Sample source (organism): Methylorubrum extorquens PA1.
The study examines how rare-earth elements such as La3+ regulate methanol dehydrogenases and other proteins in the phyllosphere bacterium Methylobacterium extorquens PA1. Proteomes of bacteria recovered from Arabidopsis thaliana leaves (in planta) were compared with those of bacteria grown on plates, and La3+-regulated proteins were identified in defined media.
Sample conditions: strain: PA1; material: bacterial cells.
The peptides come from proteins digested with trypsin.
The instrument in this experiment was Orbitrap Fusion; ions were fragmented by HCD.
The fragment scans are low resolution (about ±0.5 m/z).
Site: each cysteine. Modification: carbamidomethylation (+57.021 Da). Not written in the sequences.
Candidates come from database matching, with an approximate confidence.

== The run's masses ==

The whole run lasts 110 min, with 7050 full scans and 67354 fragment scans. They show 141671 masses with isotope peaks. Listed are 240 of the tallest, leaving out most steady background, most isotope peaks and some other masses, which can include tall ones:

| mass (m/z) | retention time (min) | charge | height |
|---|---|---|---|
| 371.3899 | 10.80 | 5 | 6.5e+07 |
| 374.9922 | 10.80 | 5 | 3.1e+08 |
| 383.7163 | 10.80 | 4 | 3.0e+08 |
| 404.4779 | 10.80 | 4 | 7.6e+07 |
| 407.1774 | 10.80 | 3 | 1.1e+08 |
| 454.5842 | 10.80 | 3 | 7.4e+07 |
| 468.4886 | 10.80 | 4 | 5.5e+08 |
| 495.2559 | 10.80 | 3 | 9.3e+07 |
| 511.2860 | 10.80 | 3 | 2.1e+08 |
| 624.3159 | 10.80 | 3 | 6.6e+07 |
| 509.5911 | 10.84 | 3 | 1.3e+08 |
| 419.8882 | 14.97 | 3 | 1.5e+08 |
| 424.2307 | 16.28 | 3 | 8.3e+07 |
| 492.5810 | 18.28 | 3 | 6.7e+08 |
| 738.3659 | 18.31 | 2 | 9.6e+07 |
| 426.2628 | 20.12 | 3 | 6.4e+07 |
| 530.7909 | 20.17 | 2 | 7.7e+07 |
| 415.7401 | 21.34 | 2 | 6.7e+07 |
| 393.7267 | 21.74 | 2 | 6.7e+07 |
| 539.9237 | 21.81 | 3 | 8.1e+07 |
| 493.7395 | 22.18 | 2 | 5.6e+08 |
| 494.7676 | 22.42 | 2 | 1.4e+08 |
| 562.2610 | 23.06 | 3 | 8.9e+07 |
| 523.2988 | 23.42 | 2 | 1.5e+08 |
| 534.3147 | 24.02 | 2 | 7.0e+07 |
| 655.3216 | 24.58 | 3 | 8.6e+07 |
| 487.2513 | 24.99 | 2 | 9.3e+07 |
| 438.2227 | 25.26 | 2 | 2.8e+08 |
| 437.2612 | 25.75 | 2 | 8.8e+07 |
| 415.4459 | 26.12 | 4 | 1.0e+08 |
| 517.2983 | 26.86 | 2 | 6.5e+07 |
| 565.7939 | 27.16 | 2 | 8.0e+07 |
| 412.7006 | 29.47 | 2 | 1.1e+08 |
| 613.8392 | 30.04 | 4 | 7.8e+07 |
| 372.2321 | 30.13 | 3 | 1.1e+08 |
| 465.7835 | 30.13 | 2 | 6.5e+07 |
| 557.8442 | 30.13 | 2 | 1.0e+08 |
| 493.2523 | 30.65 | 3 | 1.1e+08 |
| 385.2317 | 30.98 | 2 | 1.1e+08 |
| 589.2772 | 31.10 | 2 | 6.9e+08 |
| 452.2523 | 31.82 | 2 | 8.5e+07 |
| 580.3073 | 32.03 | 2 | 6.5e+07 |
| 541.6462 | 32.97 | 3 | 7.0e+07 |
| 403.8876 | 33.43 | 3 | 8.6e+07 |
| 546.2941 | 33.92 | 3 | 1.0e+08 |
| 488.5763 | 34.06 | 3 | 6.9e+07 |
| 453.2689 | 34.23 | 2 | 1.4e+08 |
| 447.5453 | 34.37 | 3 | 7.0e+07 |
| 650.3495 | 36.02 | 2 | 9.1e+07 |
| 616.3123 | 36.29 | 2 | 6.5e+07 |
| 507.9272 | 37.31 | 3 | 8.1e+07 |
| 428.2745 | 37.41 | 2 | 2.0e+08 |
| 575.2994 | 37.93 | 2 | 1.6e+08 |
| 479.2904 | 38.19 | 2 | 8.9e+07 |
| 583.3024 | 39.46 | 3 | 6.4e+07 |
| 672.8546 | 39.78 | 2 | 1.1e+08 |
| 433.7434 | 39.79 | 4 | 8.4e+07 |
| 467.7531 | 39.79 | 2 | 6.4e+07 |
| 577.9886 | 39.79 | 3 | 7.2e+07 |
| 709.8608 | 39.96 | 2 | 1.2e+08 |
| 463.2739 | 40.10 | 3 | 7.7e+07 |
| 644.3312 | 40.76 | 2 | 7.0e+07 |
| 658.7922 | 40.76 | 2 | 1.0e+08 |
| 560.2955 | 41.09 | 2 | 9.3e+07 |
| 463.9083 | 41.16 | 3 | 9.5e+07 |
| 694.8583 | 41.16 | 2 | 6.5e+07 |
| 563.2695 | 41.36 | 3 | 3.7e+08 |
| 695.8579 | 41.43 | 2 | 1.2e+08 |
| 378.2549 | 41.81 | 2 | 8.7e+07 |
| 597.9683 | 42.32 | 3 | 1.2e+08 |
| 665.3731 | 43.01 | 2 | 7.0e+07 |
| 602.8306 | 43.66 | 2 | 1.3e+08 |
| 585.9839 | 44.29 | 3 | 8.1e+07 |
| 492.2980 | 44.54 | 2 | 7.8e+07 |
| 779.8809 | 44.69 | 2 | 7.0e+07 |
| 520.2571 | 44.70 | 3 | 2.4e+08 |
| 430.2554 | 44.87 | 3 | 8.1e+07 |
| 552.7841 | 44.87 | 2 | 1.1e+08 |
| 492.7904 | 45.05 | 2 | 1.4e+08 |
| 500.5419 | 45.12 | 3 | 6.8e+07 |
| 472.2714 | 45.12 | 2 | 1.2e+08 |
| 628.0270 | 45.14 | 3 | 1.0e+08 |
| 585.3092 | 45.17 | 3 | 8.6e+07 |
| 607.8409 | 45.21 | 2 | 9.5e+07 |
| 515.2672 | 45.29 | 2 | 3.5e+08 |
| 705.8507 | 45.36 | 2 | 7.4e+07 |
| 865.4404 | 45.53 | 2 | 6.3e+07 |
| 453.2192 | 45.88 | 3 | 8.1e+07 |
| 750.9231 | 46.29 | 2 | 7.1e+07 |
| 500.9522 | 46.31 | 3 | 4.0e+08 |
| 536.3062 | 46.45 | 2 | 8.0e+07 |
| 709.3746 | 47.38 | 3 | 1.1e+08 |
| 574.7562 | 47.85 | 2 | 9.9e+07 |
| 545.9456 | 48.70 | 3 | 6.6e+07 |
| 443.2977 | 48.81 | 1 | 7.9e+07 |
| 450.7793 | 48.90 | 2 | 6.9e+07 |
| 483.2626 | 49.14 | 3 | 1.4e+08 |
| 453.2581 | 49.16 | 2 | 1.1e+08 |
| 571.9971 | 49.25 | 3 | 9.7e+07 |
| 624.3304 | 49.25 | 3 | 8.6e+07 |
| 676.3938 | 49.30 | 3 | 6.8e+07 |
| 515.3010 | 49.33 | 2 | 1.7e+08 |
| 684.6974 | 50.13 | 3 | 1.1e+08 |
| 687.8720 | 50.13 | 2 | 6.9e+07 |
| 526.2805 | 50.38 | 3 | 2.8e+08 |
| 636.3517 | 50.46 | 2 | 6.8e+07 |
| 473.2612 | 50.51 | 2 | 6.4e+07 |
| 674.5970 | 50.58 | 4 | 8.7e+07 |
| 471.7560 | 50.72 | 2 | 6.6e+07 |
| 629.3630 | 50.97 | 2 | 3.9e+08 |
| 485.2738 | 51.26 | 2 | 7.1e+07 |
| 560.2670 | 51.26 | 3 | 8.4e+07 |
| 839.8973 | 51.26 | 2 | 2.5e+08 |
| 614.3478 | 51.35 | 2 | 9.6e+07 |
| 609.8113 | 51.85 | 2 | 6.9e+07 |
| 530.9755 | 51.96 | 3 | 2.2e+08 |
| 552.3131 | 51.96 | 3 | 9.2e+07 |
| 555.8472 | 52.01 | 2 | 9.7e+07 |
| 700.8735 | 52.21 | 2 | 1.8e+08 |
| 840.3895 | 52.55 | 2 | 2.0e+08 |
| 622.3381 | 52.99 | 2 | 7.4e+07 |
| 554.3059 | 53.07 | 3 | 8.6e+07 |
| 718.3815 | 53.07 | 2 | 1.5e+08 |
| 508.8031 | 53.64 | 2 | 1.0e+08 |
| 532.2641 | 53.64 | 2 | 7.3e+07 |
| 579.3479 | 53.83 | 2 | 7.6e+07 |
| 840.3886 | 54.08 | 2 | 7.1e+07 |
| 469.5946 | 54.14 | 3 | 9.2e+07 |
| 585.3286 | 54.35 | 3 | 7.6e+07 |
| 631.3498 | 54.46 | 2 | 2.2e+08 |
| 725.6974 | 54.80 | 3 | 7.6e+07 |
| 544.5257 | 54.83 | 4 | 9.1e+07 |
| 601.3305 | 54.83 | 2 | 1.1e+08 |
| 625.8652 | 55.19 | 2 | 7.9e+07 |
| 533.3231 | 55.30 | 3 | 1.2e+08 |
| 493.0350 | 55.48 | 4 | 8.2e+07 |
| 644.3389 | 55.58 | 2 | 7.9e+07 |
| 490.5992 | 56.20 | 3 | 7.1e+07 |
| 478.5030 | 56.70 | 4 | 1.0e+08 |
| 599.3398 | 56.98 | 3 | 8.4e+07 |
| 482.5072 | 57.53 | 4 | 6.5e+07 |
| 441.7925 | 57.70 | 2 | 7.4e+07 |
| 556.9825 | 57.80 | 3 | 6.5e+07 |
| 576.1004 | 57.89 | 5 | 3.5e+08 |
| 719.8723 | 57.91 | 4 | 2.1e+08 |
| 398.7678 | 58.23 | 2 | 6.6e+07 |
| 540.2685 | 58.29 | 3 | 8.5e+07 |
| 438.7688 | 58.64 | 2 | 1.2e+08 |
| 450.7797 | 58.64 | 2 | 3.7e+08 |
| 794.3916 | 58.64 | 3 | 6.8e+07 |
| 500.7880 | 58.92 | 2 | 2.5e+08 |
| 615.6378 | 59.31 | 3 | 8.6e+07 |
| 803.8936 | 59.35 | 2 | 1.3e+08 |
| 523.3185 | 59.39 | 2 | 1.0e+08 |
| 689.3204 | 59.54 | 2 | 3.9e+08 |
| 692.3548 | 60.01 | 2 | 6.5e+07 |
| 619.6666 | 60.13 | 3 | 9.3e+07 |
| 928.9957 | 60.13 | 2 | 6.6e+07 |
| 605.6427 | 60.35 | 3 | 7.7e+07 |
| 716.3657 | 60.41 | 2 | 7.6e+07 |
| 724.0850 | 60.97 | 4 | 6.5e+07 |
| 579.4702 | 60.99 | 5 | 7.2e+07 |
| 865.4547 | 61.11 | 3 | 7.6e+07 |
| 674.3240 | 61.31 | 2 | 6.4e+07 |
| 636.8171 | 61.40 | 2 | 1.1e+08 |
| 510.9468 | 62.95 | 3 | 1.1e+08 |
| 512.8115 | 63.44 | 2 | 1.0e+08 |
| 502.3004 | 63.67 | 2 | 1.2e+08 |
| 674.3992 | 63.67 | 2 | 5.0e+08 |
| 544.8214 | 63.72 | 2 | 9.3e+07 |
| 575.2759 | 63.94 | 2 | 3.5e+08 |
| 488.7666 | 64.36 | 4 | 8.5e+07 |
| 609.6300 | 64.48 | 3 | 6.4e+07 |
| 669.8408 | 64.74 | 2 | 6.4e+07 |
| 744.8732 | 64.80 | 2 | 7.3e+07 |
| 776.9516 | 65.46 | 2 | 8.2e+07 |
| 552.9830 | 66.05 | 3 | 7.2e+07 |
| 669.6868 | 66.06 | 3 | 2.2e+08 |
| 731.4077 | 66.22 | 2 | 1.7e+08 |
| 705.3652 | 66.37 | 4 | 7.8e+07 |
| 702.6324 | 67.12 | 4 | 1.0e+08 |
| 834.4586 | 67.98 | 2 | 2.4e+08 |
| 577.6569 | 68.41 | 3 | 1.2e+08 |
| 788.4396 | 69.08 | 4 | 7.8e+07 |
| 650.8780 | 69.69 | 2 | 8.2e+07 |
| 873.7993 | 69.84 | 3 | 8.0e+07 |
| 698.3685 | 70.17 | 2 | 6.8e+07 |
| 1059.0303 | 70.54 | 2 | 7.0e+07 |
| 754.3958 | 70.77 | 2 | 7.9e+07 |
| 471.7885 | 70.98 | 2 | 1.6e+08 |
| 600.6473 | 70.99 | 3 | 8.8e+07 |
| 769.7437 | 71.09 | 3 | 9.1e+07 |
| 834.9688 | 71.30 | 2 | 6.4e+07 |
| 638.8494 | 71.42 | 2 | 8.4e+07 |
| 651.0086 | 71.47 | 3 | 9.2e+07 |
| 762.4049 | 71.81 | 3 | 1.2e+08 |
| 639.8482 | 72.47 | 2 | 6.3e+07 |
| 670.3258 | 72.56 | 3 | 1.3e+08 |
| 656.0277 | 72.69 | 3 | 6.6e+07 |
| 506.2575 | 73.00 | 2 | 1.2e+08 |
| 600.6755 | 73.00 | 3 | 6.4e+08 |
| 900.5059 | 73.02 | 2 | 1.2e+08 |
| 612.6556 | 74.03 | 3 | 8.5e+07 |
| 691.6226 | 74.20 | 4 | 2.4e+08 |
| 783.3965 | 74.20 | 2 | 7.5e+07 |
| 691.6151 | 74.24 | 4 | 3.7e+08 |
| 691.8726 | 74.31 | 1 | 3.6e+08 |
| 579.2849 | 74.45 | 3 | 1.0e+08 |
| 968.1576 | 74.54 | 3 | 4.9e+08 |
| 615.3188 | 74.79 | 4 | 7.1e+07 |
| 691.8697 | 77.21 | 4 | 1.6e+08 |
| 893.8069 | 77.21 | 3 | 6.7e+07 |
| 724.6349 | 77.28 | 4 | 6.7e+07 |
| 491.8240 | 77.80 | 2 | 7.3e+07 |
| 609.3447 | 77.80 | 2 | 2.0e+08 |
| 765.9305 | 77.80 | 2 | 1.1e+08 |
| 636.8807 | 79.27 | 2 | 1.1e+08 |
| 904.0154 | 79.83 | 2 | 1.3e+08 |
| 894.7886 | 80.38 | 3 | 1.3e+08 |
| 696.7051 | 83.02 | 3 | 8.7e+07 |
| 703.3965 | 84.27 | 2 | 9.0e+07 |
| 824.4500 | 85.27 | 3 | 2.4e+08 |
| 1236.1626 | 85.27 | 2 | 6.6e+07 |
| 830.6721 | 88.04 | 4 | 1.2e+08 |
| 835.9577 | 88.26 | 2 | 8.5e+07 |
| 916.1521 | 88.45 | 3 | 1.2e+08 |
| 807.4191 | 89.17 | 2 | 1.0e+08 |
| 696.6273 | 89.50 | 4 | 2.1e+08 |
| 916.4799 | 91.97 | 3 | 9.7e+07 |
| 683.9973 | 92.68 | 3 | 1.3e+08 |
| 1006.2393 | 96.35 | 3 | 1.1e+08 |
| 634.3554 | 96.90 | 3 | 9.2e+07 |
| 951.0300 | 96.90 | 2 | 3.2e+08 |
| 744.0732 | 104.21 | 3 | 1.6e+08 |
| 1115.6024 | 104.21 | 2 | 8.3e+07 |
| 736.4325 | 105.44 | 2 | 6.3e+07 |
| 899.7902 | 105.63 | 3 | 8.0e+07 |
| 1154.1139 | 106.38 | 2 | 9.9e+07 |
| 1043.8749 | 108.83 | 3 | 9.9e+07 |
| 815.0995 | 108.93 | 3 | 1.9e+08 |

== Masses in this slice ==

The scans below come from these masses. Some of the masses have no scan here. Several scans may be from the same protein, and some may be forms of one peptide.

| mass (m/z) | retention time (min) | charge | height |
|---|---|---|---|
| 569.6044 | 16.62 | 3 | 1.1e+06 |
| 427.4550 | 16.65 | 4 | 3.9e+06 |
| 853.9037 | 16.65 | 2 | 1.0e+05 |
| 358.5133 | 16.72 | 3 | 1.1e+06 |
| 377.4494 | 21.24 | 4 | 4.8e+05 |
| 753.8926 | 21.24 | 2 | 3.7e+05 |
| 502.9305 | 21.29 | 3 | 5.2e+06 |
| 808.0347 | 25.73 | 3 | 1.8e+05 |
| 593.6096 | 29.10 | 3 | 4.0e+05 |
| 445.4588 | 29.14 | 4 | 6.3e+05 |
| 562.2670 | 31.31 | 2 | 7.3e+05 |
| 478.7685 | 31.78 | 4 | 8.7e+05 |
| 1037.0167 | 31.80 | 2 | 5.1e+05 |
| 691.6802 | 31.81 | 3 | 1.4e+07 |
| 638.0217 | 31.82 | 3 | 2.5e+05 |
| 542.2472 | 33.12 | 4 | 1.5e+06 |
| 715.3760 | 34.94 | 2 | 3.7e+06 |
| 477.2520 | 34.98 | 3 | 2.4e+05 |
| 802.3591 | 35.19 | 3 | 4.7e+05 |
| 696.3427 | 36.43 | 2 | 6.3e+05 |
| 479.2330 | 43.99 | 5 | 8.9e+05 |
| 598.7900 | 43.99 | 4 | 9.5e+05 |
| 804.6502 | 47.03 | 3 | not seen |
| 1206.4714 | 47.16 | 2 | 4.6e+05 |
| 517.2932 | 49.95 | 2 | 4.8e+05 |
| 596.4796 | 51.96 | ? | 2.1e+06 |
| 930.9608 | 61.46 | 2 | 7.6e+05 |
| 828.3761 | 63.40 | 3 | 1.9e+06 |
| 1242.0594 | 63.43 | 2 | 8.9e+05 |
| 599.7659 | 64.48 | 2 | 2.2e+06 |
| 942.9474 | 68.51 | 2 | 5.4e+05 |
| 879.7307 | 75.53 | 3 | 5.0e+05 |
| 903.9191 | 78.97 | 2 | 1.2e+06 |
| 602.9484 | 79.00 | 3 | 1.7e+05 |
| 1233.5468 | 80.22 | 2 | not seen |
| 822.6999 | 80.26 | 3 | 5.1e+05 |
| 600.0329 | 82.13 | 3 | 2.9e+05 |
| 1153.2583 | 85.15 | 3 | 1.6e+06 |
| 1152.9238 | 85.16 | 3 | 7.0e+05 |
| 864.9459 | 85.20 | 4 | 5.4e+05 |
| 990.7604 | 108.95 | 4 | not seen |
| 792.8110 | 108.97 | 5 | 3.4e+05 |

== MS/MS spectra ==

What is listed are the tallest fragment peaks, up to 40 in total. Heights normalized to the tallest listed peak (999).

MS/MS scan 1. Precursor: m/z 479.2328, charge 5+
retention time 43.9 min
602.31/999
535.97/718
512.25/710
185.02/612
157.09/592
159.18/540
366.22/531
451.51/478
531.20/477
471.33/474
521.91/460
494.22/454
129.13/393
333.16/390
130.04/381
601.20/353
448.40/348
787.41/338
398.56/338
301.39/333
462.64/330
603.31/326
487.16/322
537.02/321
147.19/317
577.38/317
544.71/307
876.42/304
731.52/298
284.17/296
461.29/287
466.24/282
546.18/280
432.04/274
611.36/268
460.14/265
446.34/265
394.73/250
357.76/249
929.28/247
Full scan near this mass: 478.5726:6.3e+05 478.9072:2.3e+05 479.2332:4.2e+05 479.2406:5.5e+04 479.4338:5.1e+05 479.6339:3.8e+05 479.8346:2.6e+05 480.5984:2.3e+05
Annotated peaks: 147.19 y1; 284.17 y2; 512.25 y4; 611.36 y5; 544.71 y10++; 601.20 y11++; 185.02 b2; 129.13 y1-H2O; 494.22 y4-H2O; 787.41 y7-H2O; 357.76 y10-H2O+++; 157.09 a2; 159.18 W immonium
Top hit: IAWDKGCQTMIEGPGHVPMHK (prob. 90%)

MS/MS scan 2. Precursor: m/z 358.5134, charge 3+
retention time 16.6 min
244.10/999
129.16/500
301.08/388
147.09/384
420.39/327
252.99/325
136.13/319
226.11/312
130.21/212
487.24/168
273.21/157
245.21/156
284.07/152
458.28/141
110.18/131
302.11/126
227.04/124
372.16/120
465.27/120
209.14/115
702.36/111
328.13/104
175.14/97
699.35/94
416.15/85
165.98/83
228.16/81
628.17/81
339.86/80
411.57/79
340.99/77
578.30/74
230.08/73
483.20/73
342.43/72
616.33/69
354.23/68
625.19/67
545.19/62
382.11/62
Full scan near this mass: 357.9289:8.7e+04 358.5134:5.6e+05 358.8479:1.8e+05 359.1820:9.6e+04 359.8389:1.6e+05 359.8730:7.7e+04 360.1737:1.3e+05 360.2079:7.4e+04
Annotated peaks: 147.09 y1; 458.28 y4; 702.36 y6; 420.39 y7++; 372.16 b3; 487.24 b4; 616.33 b5; 416.15 b7++; 129.16 y1-H2O; 226.11 y2-H2O; 354.23 b3-H2O; 244.10 y2 or b4++; 110.18 H immonium; 136.13 Y immonium
Top hit: AYHDETLPK (prob. 99%)

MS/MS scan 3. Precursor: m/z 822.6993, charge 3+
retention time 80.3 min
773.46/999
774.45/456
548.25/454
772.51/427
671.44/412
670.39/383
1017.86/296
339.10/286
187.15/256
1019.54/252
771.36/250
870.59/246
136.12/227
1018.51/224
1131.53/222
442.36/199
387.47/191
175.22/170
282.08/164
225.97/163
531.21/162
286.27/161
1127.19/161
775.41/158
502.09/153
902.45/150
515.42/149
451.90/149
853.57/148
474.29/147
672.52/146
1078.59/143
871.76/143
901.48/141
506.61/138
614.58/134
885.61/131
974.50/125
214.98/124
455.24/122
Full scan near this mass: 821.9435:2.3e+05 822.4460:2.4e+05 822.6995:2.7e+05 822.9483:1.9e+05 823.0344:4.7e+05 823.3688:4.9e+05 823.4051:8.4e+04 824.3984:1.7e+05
Annotated peaks: 175.22 y1; 548.25 y4; 773.46 y6; 387.47 y6++; 901.48 y7; 515.42 y8++; 614.58 y10++; 671.44 y11++; 282.08 b3; 339.10 b4; 502.09 b5; 474.29 a5; 531.21 y4-NH3 or a6; 136.12 Y immonium; 774.45 y6 isotope
Top hit: [Gln->pyro-Glu]-QGLGYGTDEYGDPTQQPQPFER (prob. 99%)

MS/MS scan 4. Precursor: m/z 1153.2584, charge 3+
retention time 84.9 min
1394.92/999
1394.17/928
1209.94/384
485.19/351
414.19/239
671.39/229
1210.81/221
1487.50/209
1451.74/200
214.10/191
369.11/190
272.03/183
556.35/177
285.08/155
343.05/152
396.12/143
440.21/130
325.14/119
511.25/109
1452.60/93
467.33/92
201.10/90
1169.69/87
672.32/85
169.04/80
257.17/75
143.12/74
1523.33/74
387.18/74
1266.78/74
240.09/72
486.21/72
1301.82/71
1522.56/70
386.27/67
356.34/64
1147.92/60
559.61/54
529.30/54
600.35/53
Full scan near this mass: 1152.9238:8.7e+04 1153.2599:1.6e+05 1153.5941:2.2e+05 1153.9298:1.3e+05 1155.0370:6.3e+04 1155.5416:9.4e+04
Annotated peaks: 559.61 y11++; 1209.94 y23++; 1266.78 y24++; 1394.17 y27++; 1451.74 y28++; 1487.50 y29++; 143.12 b2; 214.10 b3; 285.08 b4; 414.19 b5; 485.19 b6; 556.35 b7; 671.39 b8; 396.12 b5-H2O; 467.33 b6-H2O; 386.27 a5; 511.25 y10++ or b12-H2O++; 486.21 b6 isotope; 672.32 b8 isotope
Top hit: AAAAEAADPSALPAFLMTATRN[Deamidated]PTPPPSPEAPVAR (prob. 20%) or AAAAEAADPSALPAFLMTATRNPTPPPSPEAPVAR with an M+1 precursor (prob. 15%) or something else (prob. 65%)

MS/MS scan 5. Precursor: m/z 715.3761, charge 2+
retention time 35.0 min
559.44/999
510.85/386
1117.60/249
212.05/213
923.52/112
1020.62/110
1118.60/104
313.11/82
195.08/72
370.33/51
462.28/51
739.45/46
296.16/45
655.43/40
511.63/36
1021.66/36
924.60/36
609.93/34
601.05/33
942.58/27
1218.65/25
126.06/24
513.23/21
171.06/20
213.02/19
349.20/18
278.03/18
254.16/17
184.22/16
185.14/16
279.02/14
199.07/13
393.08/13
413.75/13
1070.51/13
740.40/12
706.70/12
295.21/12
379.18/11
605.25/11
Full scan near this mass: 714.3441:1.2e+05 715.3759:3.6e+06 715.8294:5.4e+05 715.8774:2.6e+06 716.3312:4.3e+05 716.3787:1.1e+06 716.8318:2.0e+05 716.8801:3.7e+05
Annotated peaks: 513.23 y5; 739.45 y7; 370.33 y7++; 923.52 y9; 462.28 y9++; 1020.62 y10; 510.85 y10++; 1117.60 y11; 559.44 y11++; 1218.65 y12; 609.93 y12++; 212.05 b2; 313.11 b3; 601.05 y12-H2O++; 195.08 b2-NH3; 296.16 b3-NH3; 740.40 y7 isotope; 924.60 y9 isotope; 1021.66 y10 isotope; 1118.60 y11 isotope
Top hit: NPTPPPSPEAPVAR (prob. 99%)

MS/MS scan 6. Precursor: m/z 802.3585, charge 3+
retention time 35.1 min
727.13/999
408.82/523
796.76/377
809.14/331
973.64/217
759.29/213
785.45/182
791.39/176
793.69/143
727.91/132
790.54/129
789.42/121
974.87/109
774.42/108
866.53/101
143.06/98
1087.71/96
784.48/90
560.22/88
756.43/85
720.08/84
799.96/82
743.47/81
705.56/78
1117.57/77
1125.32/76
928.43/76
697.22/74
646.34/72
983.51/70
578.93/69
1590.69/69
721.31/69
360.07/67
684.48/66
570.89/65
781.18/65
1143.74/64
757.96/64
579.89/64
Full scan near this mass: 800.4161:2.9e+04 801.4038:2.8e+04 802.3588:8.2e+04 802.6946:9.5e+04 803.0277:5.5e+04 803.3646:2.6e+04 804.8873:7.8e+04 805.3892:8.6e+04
Annotated peaks: 360.07 y3; 759.29 y6; 408.82 y7++; 578.93 y10++; 809.14 y14++; 866.53 y15++; 727.13 y18+++; 789.42 b6; 1087.71 b18++; 799.96 y14-H2O++; 646.34 a5; 796.76 p-H2O+++
Top hit: [Gln->pyro-Glu]-QDYRQDFGQQPQDGRENQGR (prob. 90%)

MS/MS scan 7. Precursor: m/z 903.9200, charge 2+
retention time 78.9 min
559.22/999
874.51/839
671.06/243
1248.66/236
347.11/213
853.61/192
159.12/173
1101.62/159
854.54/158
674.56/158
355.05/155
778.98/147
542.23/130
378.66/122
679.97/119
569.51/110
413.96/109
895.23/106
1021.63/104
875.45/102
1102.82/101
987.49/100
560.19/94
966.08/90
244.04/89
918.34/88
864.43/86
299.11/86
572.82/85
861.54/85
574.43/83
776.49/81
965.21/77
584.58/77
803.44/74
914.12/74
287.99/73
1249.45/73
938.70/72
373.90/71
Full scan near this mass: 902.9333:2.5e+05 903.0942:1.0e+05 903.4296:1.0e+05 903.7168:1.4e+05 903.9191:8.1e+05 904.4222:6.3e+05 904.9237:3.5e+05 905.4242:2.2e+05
Annotated peaks: 347.11 y3; 674.56 y6; 874.51 y8; 987.49 y9; 1101.62 y10; 679.97 y12-H2O++; 803.44 b6-NH3; 287.99 a2; 542.23 b4-NH3 or y5-NH3; 559.22 b4 or y5; 1248.66 y11 or b10; 895.23 p-H2O++; 875.45 y8 isotope
Top hit: WEDQFNLSLDPDTAR (prob. 99%)

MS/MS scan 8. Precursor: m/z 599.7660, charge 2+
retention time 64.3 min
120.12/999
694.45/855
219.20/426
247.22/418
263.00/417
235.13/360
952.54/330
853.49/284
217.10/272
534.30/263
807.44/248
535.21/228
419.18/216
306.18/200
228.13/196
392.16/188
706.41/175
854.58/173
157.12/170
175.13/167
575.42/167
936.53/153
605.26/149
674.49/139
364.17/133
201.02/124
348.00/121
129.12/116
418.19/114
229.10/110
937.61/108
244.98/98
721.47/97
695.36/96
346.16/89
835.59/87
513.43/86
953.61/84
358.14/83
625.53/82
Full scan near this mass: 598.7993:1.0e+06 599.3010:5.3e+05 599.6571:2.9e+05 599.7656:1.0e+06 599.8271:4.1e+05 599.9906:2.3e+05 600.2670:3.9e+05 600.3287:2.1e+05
Annotated peaks: 175.13 y1; 306.18 y2; 419.18 y3; 534.30 y4; 694.45 y5; 807.44 y6; 936.53 y7; 263.00 b2; 392.16 b3; 157.12 y1-H2O; 235.13 a2; 364.17 a3; 695.36 y5 isotope; 937.61 y7 isotope
Top hit: FDEICDIMR (prob. 99%)

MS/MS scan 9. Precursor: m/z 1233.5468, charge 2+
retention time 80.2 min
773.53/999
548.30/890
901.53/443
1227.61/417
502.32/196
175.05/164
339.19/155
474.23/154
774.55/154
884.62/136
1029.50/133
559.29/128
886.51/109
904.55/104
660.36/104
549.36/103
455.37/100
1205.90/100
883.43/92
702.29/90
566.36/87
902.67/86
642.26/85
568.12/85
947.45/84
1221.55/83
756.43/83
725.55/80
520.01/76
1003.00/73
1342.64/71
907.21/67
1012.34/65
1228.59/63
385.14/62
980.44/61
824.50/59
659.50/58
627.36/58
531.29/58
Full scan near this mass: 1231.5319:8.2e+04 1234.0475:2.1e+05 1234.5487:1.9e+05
Same neutral mass as scan 3, at another charge and at about the same time. Recurring here: scan 3's b4, b5, y1, y4, y6 and y7.
Annotated peaks: 175.05 y1; 548.30 y4; 773.53 y6; 901.53 y7; 1029.50 y8; 1227.61 y10; 1342.64 y11; 339.19 b4; 502.32 b5; 559.29 b6; 660.36 b7; 904.55 b9; 659.50 y5-NH3; 756.43 y6-NH3; 883.43 y7-H2O; 642.26 b7-H2O; 886.51 b9-H2O; 1221.55 b12-H2O; 474.23 a5; 549.36 y4 isotope; 774.55 y6 isotope; 902.67 y7 isotope; 1228.59 y10 isotope
Top hit: [Gln->pyro-Glu]-QGLGYGTDEYGDPTQQPQPFER (prob. 99%)

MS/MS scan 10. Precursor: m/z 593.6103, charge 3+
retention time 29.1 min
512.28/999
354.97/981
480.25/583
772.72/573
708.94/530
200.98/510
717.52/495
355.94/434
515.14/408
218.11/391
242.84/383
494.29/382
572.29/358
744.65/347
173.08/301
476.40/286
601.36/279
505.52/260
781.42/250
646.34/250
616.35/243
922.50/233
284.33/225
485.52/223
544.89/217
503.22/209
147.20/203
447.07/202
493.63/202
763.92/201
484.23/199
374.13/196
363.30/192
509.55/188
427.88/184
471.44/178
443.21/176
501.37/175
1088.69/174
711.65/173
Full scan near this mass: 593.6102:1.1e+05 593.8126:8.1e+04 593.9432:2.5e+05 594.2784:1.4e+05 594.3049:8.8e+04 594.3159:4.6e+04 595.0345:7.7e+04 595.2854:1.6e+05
Compared with scan 1, the neutral mass is about 613.32 Da lighter. Recurring here: that scan's y1, y2, y4, y10++ and y11++.
Annotated peaks: 147.20 y1; 284.33 y2; 512.28 y4; 480.25 y9++; 1088.69 y10; 544.89 y10++; 601.36 y11++; 717.52 y13++; 781.42 y14++; 218.11 b2; 447.07 b4; 494.29 y4-H2O
Top hit: GCQTMIEGPGHVPMHK (prob. 99%)

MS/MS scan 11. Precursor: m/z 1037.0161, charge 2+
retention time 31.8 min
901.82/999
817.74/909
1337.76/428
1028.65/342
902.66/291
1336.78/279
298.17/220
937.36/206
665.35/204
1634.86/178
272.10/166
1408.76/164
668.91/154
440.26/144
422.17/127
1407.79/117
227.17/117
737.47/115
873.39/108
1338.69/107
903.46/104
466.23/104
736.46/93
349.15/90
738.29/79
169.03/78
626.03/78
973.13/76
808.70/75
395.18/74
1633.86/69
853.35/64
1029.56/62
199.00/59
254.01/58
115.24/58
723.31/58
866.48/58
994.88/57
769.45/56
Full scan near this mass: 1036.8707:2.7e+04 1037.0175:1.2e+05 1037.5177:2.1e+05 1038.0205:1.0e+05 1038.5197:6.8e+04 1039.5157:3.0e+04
Annotated peaks: 665.35 y6; 736.46 y7; 994.88 y9; 1336.78 y13; 668.91 y13++; 1407.79 y14; 1633.86 y16; 817.74 y16++; 853.35 y17++; 937.36 y19++; 440.26 b5; 737.47 b8; 1337.76 b14; 1408.76 b15; 808.70 y16-H2O++; 422.17 b5-H2O; 272.10 b3 or y2; 901.82 y18++ or b19++; 1338.69 b14 isotope
Top hit: EAAPAPEAPSSAEEAPAPKPR (prob. 99%)

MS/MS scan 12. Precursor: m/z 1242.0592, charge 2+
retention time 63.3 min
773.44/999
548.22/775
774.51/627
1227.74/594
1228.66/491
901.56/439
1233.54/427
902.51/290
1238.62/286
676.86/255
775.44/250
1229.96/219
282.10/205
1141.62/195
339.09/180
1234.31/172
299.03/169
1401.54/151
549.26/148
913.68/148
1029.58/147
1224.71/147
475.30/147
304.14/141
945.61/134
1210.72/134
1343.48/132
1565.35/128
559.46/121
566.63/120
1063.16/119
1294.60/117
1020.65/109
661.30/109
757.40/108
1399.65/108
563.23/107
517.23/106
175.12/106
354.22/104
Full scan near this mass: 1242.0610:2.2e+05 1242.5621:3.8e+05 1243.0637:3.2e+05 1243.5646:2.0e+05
Compared with scan 9, the neutral mass is about 17.02 Da heavier. The peaks in common include scan 9's y1, y4, y6, y7, y8 and y10.
Annotated peaks: 175.12 y1; 304.14 y2; 548.22 y4; 773.44 y6; 901.56 y7; 1029.58 y8; 1227.74 y10; 1399.65 y12; 299.03 b3; 1141.62 b11; 1210.72 y10-NH3; 945.61 y16-H2O++; 282.10 b3-NH3; 339.09 b4-NH3; 559.46 b6-NH3; 1238.62 b12-H2O; 549.26 y4 isotope; 774.51 y6 isotope; 902.51 y7 isotope; 1228.66 y10 isotope
Top hit: QGLGYGTDEYGDPTQQPQPFER (prob. 99%)

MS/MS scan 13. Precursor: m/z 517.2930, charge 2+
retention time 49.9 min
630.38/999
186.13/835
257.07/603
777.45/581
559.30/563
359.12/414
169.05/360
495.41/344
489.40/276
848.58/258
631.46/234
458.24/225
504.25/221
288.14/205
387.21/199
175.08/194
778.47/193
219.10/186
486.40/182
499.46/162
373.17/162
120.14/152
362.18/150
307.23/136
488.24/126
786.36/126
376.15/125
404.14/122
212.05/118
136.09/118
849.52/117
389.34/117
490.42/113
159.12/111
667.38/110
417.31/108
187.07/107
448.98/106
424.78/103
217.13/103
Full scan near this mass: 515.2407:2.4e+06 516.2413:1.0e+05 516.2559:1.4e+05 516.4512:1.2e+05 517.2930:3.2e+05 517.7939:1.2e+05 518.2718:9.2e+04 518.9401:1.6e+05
Annotated peaks: 175.08 y1; 288.14 y2; 387.21 y3; 458.24 y4; 559.30 y5; 630.38 y6; 777.45 y7; 389.34 y7++; 848.58 y8; 424.78 y8++; 186.13 b2; 257.07 b3; 404.14 b4; 169.05 b2-NH3; 376.15 a4; 120.14 F immonium; 631.46 y6 isotope; 778.47 y7 isotope; 849.52 y8 isotope
Top hit: ANAFATAVLR (prob. 99%)

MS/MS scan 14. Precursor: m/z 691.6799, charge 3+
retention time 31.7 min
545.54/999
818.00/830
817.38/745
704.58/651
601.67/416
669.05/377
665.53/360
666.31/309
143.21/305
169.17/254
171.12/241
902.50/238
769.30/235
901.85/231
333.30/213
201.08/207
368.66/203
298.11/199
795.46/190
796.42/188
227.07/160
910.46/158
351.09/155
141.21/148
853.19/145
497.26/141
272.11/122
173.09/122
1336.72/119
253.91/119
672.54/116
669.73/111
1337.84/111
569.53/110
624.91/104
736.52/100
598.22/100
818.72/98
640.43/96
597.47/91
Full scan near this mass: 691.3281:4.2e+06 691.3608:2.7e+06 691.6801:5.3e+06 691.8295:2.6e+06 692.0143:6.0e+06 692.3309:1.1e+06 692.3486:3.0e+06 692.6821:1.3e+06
The same neutral mass as scan 11, at another charge and at about the same time. The peaks in common include that scan's y6, y7, y13, y13++, y16++ and y17++.
Annotated peaks: 497.26 y4; 665.53 y6; 333.30 y6++; 736.52 y7; 368.66 y7++; 1336.72 y13; 669.05 y13++; 704.58 y14++; 769.30 y15++; 817.38 y16++; 545.54 y16+++; 853.19 y17++; 601.67 y18+++; 201.08 b2; 669.73 b14++; 351.09 b4-H2O; 173.09 a2; 272.11 y2 or b3; 901.85 y18++ or b19++; 1337.84 y13 isotope
Top hit: EAAPAPEAPSSAEEAPAPKPR (prob. 99%)

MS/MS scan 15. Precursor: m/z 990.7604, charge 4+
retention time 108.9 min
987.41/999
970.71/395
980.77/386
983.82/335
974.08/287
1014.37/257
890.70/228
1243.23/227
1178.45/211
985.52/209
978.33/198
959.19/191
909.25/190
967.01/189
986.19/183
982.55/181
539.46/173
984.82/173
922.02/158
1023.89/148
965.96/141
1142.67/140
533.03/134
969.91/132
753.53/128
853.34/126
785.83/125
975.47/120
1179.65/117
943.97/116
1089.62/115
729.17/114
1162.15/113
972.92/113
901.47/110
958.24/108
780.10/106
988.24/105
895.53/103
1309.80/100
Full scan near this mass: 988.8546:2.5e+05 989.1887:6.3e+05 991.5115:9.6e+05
Annotated peaks: 753.53 y7; 895.53 b9; 1309.80 b12; 729.17 b13++; 1014.37 b18++; 1142.67 b20++; 539.46 y5 or b6; 1178.45 b21++ or y10
Top hit: VGGDPLKLDWEVFKDTLIEQAEQGIDYFTIHAGVR (prob. 90%)

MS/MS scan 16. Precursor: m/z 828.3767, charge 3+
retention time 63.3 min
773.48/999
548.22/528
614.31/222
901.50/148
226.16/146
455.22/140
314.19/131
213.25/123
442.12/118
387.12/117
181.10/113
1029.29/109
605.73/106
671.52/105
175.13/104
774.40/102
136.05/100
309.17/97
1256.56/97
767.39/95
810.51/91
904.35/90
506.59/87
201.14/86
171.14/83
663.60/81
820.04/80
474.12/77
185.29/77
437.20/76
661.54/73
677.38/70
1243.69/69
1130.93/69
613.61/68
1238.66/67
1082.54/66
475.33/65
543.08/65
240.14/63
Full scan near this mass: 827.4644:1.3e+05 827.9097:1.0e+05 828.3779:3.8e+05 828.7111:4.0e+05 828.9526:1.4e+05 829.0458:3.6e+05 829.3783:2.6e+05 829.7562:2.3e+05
The same neutral mass as scan 12, at another charge and at about the same time. Recurring here: scan 12's y1, y4, y6 and y7.
Annotated peaks: 175.13 y1; 226.16 y3++; 548.22 y4; 773.48 y6; 901.50 y7; 614.31 y10++; 677.38 b7; 1256.56 b12; 1238.66 b12-H2O; 136.05 Y immonium
Top hit: QGLGYGTDEYGDPTQQPQPFER (prob. 90%)

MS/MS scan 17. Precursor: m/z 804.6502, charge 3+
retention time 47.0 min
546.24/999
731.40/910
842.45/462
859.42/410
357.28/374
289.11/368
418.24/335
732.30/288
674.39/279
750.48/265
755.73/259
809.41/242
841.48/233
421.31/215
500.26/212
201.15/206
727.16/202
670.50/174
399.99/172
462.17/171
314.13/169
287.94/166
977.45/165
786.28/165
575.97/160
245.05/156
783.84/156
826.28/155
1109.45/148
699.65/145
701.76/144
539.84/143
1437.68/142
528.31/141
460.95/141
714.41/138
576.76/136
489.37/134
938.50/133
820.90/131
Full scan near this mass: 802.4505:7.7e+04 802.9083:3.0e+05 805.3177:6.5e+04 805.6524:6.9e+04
Annotated peaks: 289.11 y3; 418.24 y4; 489.37 y5; 546.24 y6; 674.39 y7; 731.40 y8; 859.42 y9; 1109.45 b10; 528.31 y6-H2O; 714.41 y8-NH3; 842.45 y9-NH3; 841.48 b15++ or y9-H2O; 732.30 y8 isotope
Top hit: N[Deamidated]GFDEDEEGDDETVQGQGAEGGR (prob. 70%) or something else (prob. 30%)

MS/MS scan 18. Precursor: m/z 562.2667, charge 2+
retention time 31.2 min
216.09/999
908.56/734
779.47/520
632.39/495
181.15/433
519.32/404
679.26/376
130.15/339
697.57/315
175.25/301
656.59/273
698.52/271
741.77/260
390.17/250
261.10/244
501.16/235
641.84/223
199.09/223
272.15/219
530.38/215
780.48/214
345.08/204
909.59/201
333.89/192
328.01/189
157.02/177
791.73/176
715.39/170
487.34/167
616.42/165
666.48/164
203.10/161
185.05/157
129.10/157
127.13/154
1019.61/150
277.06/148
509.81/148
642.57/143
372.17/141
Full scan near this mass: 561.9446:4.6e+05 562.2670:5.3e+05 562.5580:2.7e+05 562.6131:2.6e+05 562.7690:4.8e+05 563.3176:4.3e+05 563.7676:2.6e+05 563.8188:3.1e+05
Annotated peaks: 261.10 y3; 390.17 y4; 519.32 y5; 632.39 y6; 779.47 y7; 908.56 y8; 216.09 b2; 345.08 b3; 129.10 y1-H2O; 130.15 y1-NH3; 372.17 y4-H2O; 501.16 y5-H2O; 199.09 b2-NH3; 328.01 b3-NH3; 780.48 y7 isotope; 909.59 y8 isotope
Top hit: SQEFLEEGGK (prob. 99%)

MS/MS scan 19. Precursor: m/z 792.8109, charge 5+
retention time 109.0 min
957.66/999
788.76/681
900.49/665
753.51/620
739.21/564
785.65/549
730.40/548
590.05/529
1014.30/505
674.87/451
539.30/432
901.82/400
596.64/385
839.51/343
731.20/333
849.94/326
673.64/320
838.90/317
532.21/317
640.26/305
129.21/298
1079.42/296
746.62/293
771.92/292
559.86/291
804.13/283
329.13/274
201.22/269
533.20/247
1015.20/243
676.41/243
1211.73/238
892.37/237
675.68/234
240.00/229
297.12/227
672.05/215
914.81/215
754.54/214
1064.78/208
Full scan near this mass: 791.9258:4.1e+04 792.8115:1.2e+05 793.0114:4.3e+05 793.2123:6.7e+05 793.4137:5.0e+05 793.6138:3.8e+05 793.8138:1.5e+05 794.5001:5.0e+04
Annotated peaks: 753.51 y7; 900.49 y8; 590.05 y10++; 674.87 y12++; 739.21 y13++; 838.90 y15++; 1211.73 y31+++; 329.13 b4; 957.66 b17++; 1014.30 b18++; 676.41 b18+++; 129.21 a2; 539.30 y5 or b6; 754.54 y7 isotope
Top hit: VGGDPLKLDWEVFKDTLIEQAEQGIDYFTIHAGVR (prob. 90%)

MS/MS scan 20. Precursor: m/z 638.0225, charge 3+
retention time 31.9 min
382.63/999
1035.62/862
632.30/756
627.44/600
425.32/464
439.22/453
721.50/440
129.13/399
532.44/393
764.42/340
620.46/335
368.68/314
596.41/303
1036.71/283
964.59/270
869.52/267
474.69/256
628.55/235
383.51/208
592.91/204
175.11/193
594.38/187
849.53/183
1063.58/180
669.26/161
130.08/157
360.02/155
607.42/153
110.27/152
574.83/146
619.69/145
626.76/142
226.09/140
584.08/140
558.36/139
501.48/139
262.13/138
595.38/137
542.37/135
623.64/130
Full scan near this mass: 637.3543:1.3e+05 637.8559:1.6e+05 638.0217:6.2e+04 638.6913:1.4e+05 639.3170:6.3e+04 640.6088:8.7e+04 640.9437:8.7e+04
Annotated peaks: 175.11 y1; 558.36 y5; 721.50 y6; 849.53 y7; 425.32 y7++; 964.59 y8; 1035.62 y9; 574.83 y10++; 627.44 b6; 764.42 b7; 382.63 b7++; 439.22 b8++; 1063.58 b10; 532.44 b10++; 596.41 b11++; 869.52 b16++; 632.30 p-H2O+++; 628.55 b6 isotope; 1036.71 y9 isotope
Top hit: IRGTAQHIADKYAQLAR (prob. 99%)

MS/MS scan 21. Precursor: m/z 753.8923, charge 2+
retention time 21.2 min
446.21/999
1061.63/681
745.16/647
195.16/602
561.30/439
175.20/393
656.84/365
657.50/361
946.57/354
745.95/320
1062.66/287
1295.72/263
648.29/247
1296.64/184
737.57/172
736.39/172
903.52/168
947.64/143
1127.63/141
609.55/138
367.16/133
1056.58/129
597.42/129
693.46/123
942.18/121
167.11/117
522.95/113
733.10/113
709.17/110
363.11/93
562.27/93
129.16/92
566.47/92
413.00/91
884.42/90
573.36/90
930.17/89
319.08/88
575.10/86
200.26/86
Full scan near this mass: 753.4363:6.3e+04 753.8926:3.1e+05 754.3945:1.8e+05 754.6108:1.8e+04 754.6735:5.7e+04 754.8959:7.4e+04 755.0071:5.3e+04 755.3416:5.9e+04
Annotated peaks: 175.20 y1; 446.21 y4; 561.30 y5; 656.84 y12++; 195.16 b2; 363.11 b4; 946.57 b9; 1061.63 b10; 1056.58 y9-NH3; 1127.63 y10-NH3; 1295.72 y12-NH3; 167.11 a2; 745.16 p-H2O++; 947.64 b9 isotope; 1062.66 b10 isotope; 1296.64 y12-NH3 isotope
Top hit: GHPAAQLRDDALSR (prob. 99%)

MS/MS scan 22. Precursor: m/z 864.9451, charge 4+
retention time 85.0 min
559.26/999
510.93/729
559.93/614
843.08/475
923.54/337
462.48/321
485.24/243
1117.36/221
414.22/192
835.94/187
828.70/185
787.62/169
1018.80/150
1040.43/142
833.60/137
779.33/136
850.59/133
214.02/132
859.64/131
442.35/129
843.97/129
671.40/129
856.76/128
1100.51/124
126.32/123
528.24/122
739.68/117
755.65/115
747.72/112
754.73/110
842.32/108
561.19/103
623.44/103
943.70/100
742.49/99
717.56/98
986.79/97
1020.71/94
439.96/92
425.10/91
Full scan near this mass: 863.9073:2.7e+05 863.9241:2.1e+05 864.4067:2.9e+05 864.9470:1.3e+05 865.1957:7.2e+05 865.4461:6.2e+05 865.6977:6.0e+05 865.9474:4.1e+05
Against scan 5, this peptide measures about 2027.01 Da heavier. The peaks in common include that scan's y9, y9++, y10, y10++ and y11++.
Annotated peaks: 442.35 y4; 923.54 y9; 462.48 y9++; 1020.71 y10; 510.93 y10++; 559.26 y11++; 214.02 b3; 414.22 b5; 485.24 b6; 671.40 b8; 850.59 b18++
Top hit: AAAAEAADPSALPAFLMTATRNPTPPPSPEAPVAR (prob. 90%)

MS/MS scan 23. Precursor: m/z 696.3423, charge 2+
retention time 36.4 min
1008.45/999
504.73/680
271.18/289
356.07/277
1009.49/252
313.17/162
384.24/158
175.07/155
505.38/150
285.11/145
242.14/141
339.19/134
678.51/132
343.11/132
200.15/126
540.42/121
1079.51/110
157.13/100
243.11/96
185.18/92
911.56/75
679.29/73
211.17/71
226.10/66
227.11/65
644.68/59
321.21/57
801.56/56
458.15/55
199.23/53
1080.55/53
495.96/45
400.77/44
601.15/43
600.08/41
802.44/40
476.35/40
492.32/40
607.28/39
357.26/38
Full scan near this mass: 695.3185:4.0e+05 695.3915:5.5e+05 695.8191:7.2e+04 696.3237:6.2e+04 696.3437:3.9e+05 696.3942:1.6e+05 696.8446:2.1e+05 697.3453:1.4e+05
Annotated peaks: 175.07 y1; 476.35 y4; 607.28 y5; 1008.45 y9; 504.73 y9++; 1079.51 y10; 540.42 y10++; 185.18 b2; 242.14 b3; 313.17 b4; 384.24 b5; 285.11 a4; 157.13 a2 or y1-H2O; 1009.49 y9 isotope; 1080.55 y10 isotope
Top hit: LAGAAPGCSMTVTR (prob. 99%)

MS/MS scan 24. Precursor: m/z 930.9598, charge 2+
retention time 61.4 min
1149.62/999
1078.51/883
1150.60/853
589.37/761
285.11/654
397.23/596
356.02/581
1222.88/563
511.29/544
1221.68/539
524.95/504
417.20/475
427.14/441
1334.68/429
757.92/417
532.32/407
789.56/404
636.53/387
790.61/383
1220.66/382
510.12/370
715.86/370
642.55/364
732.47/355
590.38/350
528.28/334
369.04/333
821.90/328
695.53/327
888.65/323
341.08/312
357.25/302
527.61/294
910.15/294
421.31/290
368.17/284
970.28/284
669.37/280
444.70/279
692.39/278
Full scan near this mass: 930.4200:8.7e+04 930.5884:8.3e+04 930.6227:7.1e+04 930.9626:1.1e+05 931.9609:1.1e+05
Annotated peaks: 417.20 y3; 532.32 y4; 589.37 y5; 789.56 y7; 1078.51 y9; 1149.62 y10; 1220.66 y11; 285.11 b3; 356.02 b4; 528.28 b6; 511.29 b6-NH3; 590.38 y5 isotope; 1150.60 y10 isotope
Top hit: AVNATALAACETVGDIER (prob. 99%)

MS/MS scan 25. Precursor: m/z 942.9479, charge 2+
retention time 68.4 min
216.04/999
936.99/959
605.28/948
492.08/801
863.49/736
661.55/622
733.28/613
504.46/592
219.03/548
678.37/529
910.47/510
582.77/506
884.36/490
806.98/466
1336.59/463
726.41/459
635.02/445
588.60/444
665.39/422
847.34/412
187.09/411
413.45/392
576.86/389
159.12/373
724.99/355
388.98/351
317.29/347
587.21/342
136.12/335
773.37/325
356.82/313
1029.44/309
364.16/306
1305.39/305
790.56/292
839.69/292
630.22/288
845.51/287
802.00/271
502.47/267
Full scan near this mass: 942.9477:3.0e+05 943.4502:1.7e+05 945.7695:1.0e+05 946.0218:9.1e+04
Annotated peaks: 219.03 y2; 216.04 b2; 492.08 b4; 605.28 b5; 863.49 b7; 587.21 b5-H2O; 845.51 b7-H2O; 317.29 a3; 136.12 Y immonium
Top hit: SQEFLEEGGKLYVDAAE (prob. 90%)

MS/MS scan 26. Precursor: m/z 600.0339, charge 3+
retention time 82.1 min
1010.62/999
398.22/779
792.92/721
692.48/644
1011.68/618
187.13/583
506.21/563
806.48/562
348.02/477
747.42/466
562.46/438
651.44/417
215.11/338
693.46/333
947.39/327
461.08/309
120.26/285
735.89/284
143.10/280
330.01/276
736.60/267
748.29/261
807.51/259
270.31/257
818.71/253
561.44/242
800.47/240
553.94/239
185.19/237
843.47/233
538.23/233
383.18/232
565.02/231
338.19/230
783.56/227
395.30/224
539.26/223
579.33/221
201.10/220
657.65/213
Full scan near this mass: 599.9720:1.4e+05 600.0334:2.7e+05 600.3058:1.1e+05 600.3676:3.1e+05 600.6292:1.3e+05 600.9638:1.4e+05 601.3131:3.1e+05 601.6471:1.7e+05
Annotated peaks: 800.47 y8; 1010.62 y10; 506.21 y10++; 692.48 y13++; 735.89 y14++; 792.92 y15++; 843.47 y16++; 215.11 b2; 187.13 a2; 562.46 y11++ or b5; 783.56 y15-H2O++ or y8-NH3; 120.26 F immonium; 1011.68 y10 isotope
Top hit: LTLSFLLPLKTPAAQGK (prob. 90%)

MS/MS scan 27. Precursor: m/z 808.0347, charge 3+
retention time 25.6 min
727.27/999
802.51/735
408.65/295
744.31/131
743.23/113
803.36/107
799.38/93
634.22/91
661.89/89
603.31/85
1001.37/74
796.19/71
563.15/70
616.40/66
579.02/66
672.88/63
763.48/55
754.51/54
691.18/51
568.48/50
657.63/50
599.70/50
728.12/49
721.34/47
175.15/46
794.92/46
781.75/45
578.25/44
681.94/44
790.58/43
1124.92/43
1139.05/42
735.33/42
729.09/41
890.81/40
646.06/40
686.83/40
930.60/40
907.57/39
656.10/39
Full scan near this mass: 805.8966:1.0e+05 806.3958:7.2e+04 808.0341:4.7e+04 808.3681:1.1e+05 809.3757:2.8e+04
Against scan 6, the neutral mass is about 17.03 Da heavier. The peaks in common include that scan's y7++, y10++ and y18+++.
Annotated peaks: 175.15 y1; 603.31 y5; 408.65 y7++; 579.02 y10++; 735.33 y13++; 930.60 y16++; 727.27 y18+++; 563.15 b4; 691.18 b5; 799.38 y7-NH3; 794.92 b13-H2O++; 744.31 b19-H2O+++ or b19-NH3+++
Top hit: QDYRQDFGQQPQDGRENQGR (prob. 90%)

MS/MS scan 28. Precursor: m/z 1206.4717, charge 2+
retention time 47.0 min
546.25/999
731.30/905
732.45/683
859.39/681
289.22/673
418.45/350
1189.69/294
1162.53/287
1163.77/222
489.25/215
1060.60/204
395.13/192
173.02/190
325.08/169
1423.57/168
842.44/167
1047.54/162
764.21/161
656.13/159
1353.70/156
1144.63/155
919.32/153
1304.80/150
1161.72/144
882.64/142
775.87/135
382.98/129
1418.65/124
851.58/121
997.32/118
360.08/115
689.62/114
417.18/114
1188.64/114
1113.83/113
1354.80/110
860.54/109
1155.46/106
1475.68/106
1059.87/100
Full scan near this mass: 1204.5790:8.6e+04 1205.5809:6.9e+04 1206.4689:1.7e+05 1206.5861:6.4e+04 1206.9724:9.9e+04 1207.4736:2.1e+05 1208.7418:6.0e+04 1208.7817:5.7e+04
Annotated peaks: 289.22 y3; 418.45 y4; 489.25 y5; 546.25 y6; 731.30 y8; 859.39 y9; 1188.64 y12; 1418.65 y14; 1475.68 y15; 173.02 b2; 842.44 y9-NH3; 417.18 b4-H2O; 919.32 b8-H2O; 860.54 y9 isotope
Top hit: N[Deamidated]GFDEDEEGDDETVQGQGAEGGR (prob. 95%)

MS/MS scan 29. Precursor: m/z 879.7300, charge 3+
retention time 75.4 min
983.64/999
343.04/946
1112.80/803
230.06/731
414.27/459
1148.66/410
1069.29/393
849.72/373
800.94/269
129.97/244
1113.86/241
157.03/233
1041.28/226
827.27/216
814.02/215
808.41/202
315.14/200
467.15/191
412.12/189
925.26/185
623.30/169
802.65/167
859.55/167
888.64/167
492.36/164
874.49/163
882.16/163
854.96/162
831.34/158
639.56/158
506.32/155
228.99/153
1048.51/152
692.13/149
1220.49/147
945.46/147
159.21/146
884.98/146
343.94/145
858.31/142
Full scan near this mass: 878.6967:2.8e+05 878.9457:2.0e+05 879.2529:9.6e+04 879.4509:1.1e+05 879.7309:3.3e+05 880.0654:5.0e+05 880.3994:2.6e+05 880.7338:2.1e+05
Annotated peaks: 808.41 y6; 945.46 y7; 1220.49 y9; 814.02 y12++; 849.72 y13++; 884.98 y14++; 623.30 y15+++; 1069.29 y18++; 1112.80 y19++; 827.27 y22+++; 159.21 b1; 230.06 b2; 343.04 b3; 414.27 b4; 506.32 b11++; 157.03 y1-H2O; 467.15 y3-H2O; 315.14 a3
Top hit: [Carbamyl]-DALASGDPVAAENYFQHGEHYFR (prob. 85%) or something else (prob. 15%)

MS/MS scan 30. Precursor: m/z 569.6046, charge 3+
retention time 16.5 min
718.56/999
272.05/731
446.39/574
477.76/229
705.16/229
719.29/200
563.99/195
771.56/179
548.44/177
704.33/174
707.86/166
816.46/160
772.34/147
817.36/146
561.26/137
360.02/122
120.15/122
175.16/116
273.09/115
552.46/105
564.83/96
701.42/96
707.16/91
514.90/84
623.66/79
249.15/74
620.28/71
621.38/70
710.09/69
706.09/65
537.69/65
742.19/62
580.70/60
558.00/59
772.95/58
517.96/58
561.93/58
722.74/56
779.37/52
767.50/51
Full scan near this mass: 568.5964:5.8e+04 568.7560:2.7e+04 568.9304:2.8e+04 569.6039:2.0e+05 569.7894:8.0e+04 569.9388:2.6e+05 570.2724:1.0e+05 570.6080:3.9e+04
Annotated peaks: 175.16 y1; 272.05 y2; 446.39 y7++; 552.46 y9++; 477.76 y12+++; 701.42 b6; 816.46 b7; 718.56 b12++; 771.56 y13-H2O++; 249.15 a2; 563.99 p-H2O+++; 120.15 F immonium
Top hit: FEGNRPDYNRGEPR (prob. 90%)

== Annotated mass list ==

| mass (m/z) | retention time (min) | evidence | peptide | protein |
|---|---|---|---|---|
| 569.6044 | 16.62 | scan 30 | FEGNRPDYNRGEPR | DUF4167 domain-containing protein (A0AAX3WKI0) |
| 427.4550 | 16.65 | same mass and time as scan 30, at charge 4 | FEGNRPDYNRGEPR | DUF4167 domain-containing protein (A0AAX3WKI0) |
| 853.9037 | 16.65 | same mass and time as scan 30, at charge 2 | FEGNRPDYNRGEPR | DUF4167 domain-containing protein (A0AAX3WKI0) |
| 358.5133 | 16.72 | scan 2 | AYHDETLPK | thiC |
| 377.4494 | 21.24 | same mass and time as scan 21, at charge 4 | GHPAAQLRDDALSR | thiC |
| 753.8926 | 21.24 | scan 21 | GHPAAQLRDDALSR | thiC |
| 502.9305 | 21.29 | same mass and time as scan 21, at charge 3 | GHPAAQLRDDALSR | thiC |
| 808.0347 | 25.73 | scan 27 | QDYRQDFGQQPQDGRENQGR | DUF4167 domain-containing protein (A0AAX3WKI0) |
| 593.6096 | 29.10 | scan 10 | GCQTMIEGPGHVPMHK | thiC |
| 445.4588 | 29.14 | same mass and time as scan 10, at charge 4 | GCQTMIEGPGHVPMHK | thiC |
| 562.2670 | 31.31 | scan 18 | SQEFLEEGGK | thiC |
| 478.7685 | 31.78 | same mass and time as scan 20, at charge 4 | IRGTAQHIADKYAQLAR | DUF4167 domain-containing protein (A0AAX3WKI0) |
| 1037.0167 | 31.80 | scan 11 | EAAPAPEAPSSAEEAPAPKPR | DUF4167 domain-containing protein (A0AAX3WKI0) |
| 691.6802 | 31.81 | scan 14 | EAAPAPEAPSSAEEAPAPKPR | DUF4167 domain-containing protein (A0AAX3WKI0) |
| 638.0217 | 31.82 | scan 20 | IRGTAQHIADKYAQLAR | DUF4167 domain-containing protein (A0AAX3WKI0) |
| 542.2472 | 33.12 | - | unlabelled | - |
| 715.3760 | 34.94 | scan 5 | NPTPPPSPEAPVAR | DUF4167 domain-containing protein (A0AAX3WKI0) |
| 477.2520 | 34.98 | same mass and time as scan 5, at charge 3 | NPTPPPSPEAPVAR | DUF4167 domain-containing protein (A0AAX3WKI0) |
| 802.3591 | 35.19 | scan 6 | [Gln->pyro-Glu]-QDYRQDFGQQPQDGRENQGR | DUF4167 domain-containing protein (A0AAX3WKI0) |
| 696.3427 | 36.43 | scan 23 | LAGAAPGCSMTVTR | DUF1007 family protein (A0AAX3WJ03) |
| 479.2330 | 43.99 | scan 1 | IAWDKGCQTMIEGPGHVPMHK | thiC |
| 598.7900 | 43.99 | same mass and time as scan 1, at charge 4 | IAWDKGCQTMIEGPGHVPMHK | thiC |
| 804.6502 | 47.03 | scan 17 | N[Deamidated]GFDEDEEGDDETVQGQGAEGGR (uncertain) | DUF4167 domain-containing protein (A0AAX3WKI0), if the peptide is right |
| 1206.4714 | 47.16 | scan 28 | N[Deamidated]GFDEDEEGDDETVQGQGAEGGR | DUF4167 domain-containing protein (A0AAX3WKI0) |
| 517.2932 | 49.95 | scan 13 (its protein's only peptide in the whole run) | ANAFATAVLR | Uncharacterized protein (A0AAX3WQ27) (rests on one peptide) |
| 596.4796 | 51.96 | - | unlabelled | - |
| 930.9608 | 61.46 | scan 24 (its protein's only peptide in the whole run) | AVNATALAACETVGDIER | Acyl carrier protein (A0A1S1P4T9) (rests on one peptide) |
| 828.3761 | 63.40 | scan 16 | QGLGYGTDEYGDPTQQPQPFER | DUF4167 domain-containing protein (A0AAX3WKI0) |
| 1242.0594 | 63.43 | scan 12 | QGLGYGTDEYGDPTQQPQPFER | DUF4167 domain-containing protein (A0AAX3WKI0) |
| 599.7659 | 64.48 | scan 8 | FDEICDIMR | thiC |
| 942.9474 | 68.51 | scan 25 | SQEFLEEGGKLYVDAAE | thiC |
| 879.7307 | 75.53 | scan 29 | [Carbamyl]-DALASGDPVAAENYFQHGEHYFR | DUF4167 domain-containing protein (A0AAX3WKI0) |
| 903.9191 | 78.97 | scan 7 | WEDQFNLSLDPDTAR | thiC |
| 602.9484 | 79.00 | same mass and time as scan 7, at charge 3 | WEDQFNLSLDPDTAR | thiC |
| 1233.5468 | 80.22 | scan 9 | [Gln->pyro-Glu]-QGLGYGTDEYGDPTQQPQPFER | DUF4167 domain-containing protein (A0AAX3WKI0) |
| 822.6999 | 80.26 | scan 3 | [Gln->pyro-Glu]-QGLGYGTDEYGDPTQQPQPFER | DUF4167 domain-containing protein (A0AAX3WKI0) |
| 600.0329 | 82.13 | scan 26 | LTLSFLLPLKTPAAQGK | DUF1007 family protein (A0AAX3WJ03) |
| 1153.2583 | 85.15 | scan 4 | AAAAEAADPSALPAFLMTATRN[Deamidated]PTPPPSPEAPVAR (only a guess) | DUF4167 domain-containing protein (A0AAX3WKI0), if the peptide is right |
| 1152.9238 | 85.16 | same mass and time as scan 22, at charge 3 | AAAAEAADPSALPAFLMTATRNPTPPPSPEAPVAR | DUF4167 domain-containing protein (A0AAX3WKI0) |
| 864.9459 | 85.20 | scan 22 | AAAAEAADPSALPAFLMTATRNPTPPPSPEAPVAR | DUF4167 domain-containing protein (A0AAX3WKI0) |
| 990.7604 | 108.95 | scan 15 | VGGDPLKLDWEVFKDTLIEQAEQGIDYFTIHAGVR | thiC |
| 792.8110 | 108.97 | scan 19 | VGGDPLKLDWEVFKDTLIEQAEQGIDYFTIHAGVR | thiC |

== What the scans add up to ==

- Scans 1, 2, 7, 8, 10, 15, 18, 19, 21 and 25: 9 peptides of Phosphomethylpyrimidine synthase (thiC, B7KV83, Methylorubrum extorquens). These scans cover residues 287-321, 360-368, 406-426, 513-526, 533-556 and 614-630 of its 630 residues.
- Scans 3, 5, 6, 9, 11, 12, 14, 16, 20, 22, 27, 28, 29 and 30: 9 peptides of DUF4167 domain-containing protein (KEC54_04780, A0AAX3WKI0, Methylorubrum extorquens). These scans cover residues 26-65, 85-129, 167-180, 227-246, 338-372 and 379-399 of its 424 residues. Scans 4 and 17 may belong here too.
- Scans 23 and 26: 2 peptides of DUF1007 family protein (KEC54_08185, A0AAX3WJ03, Methylorubrum extorquens). These scans cover residues 127-143 and 170-183 of its 225 residues.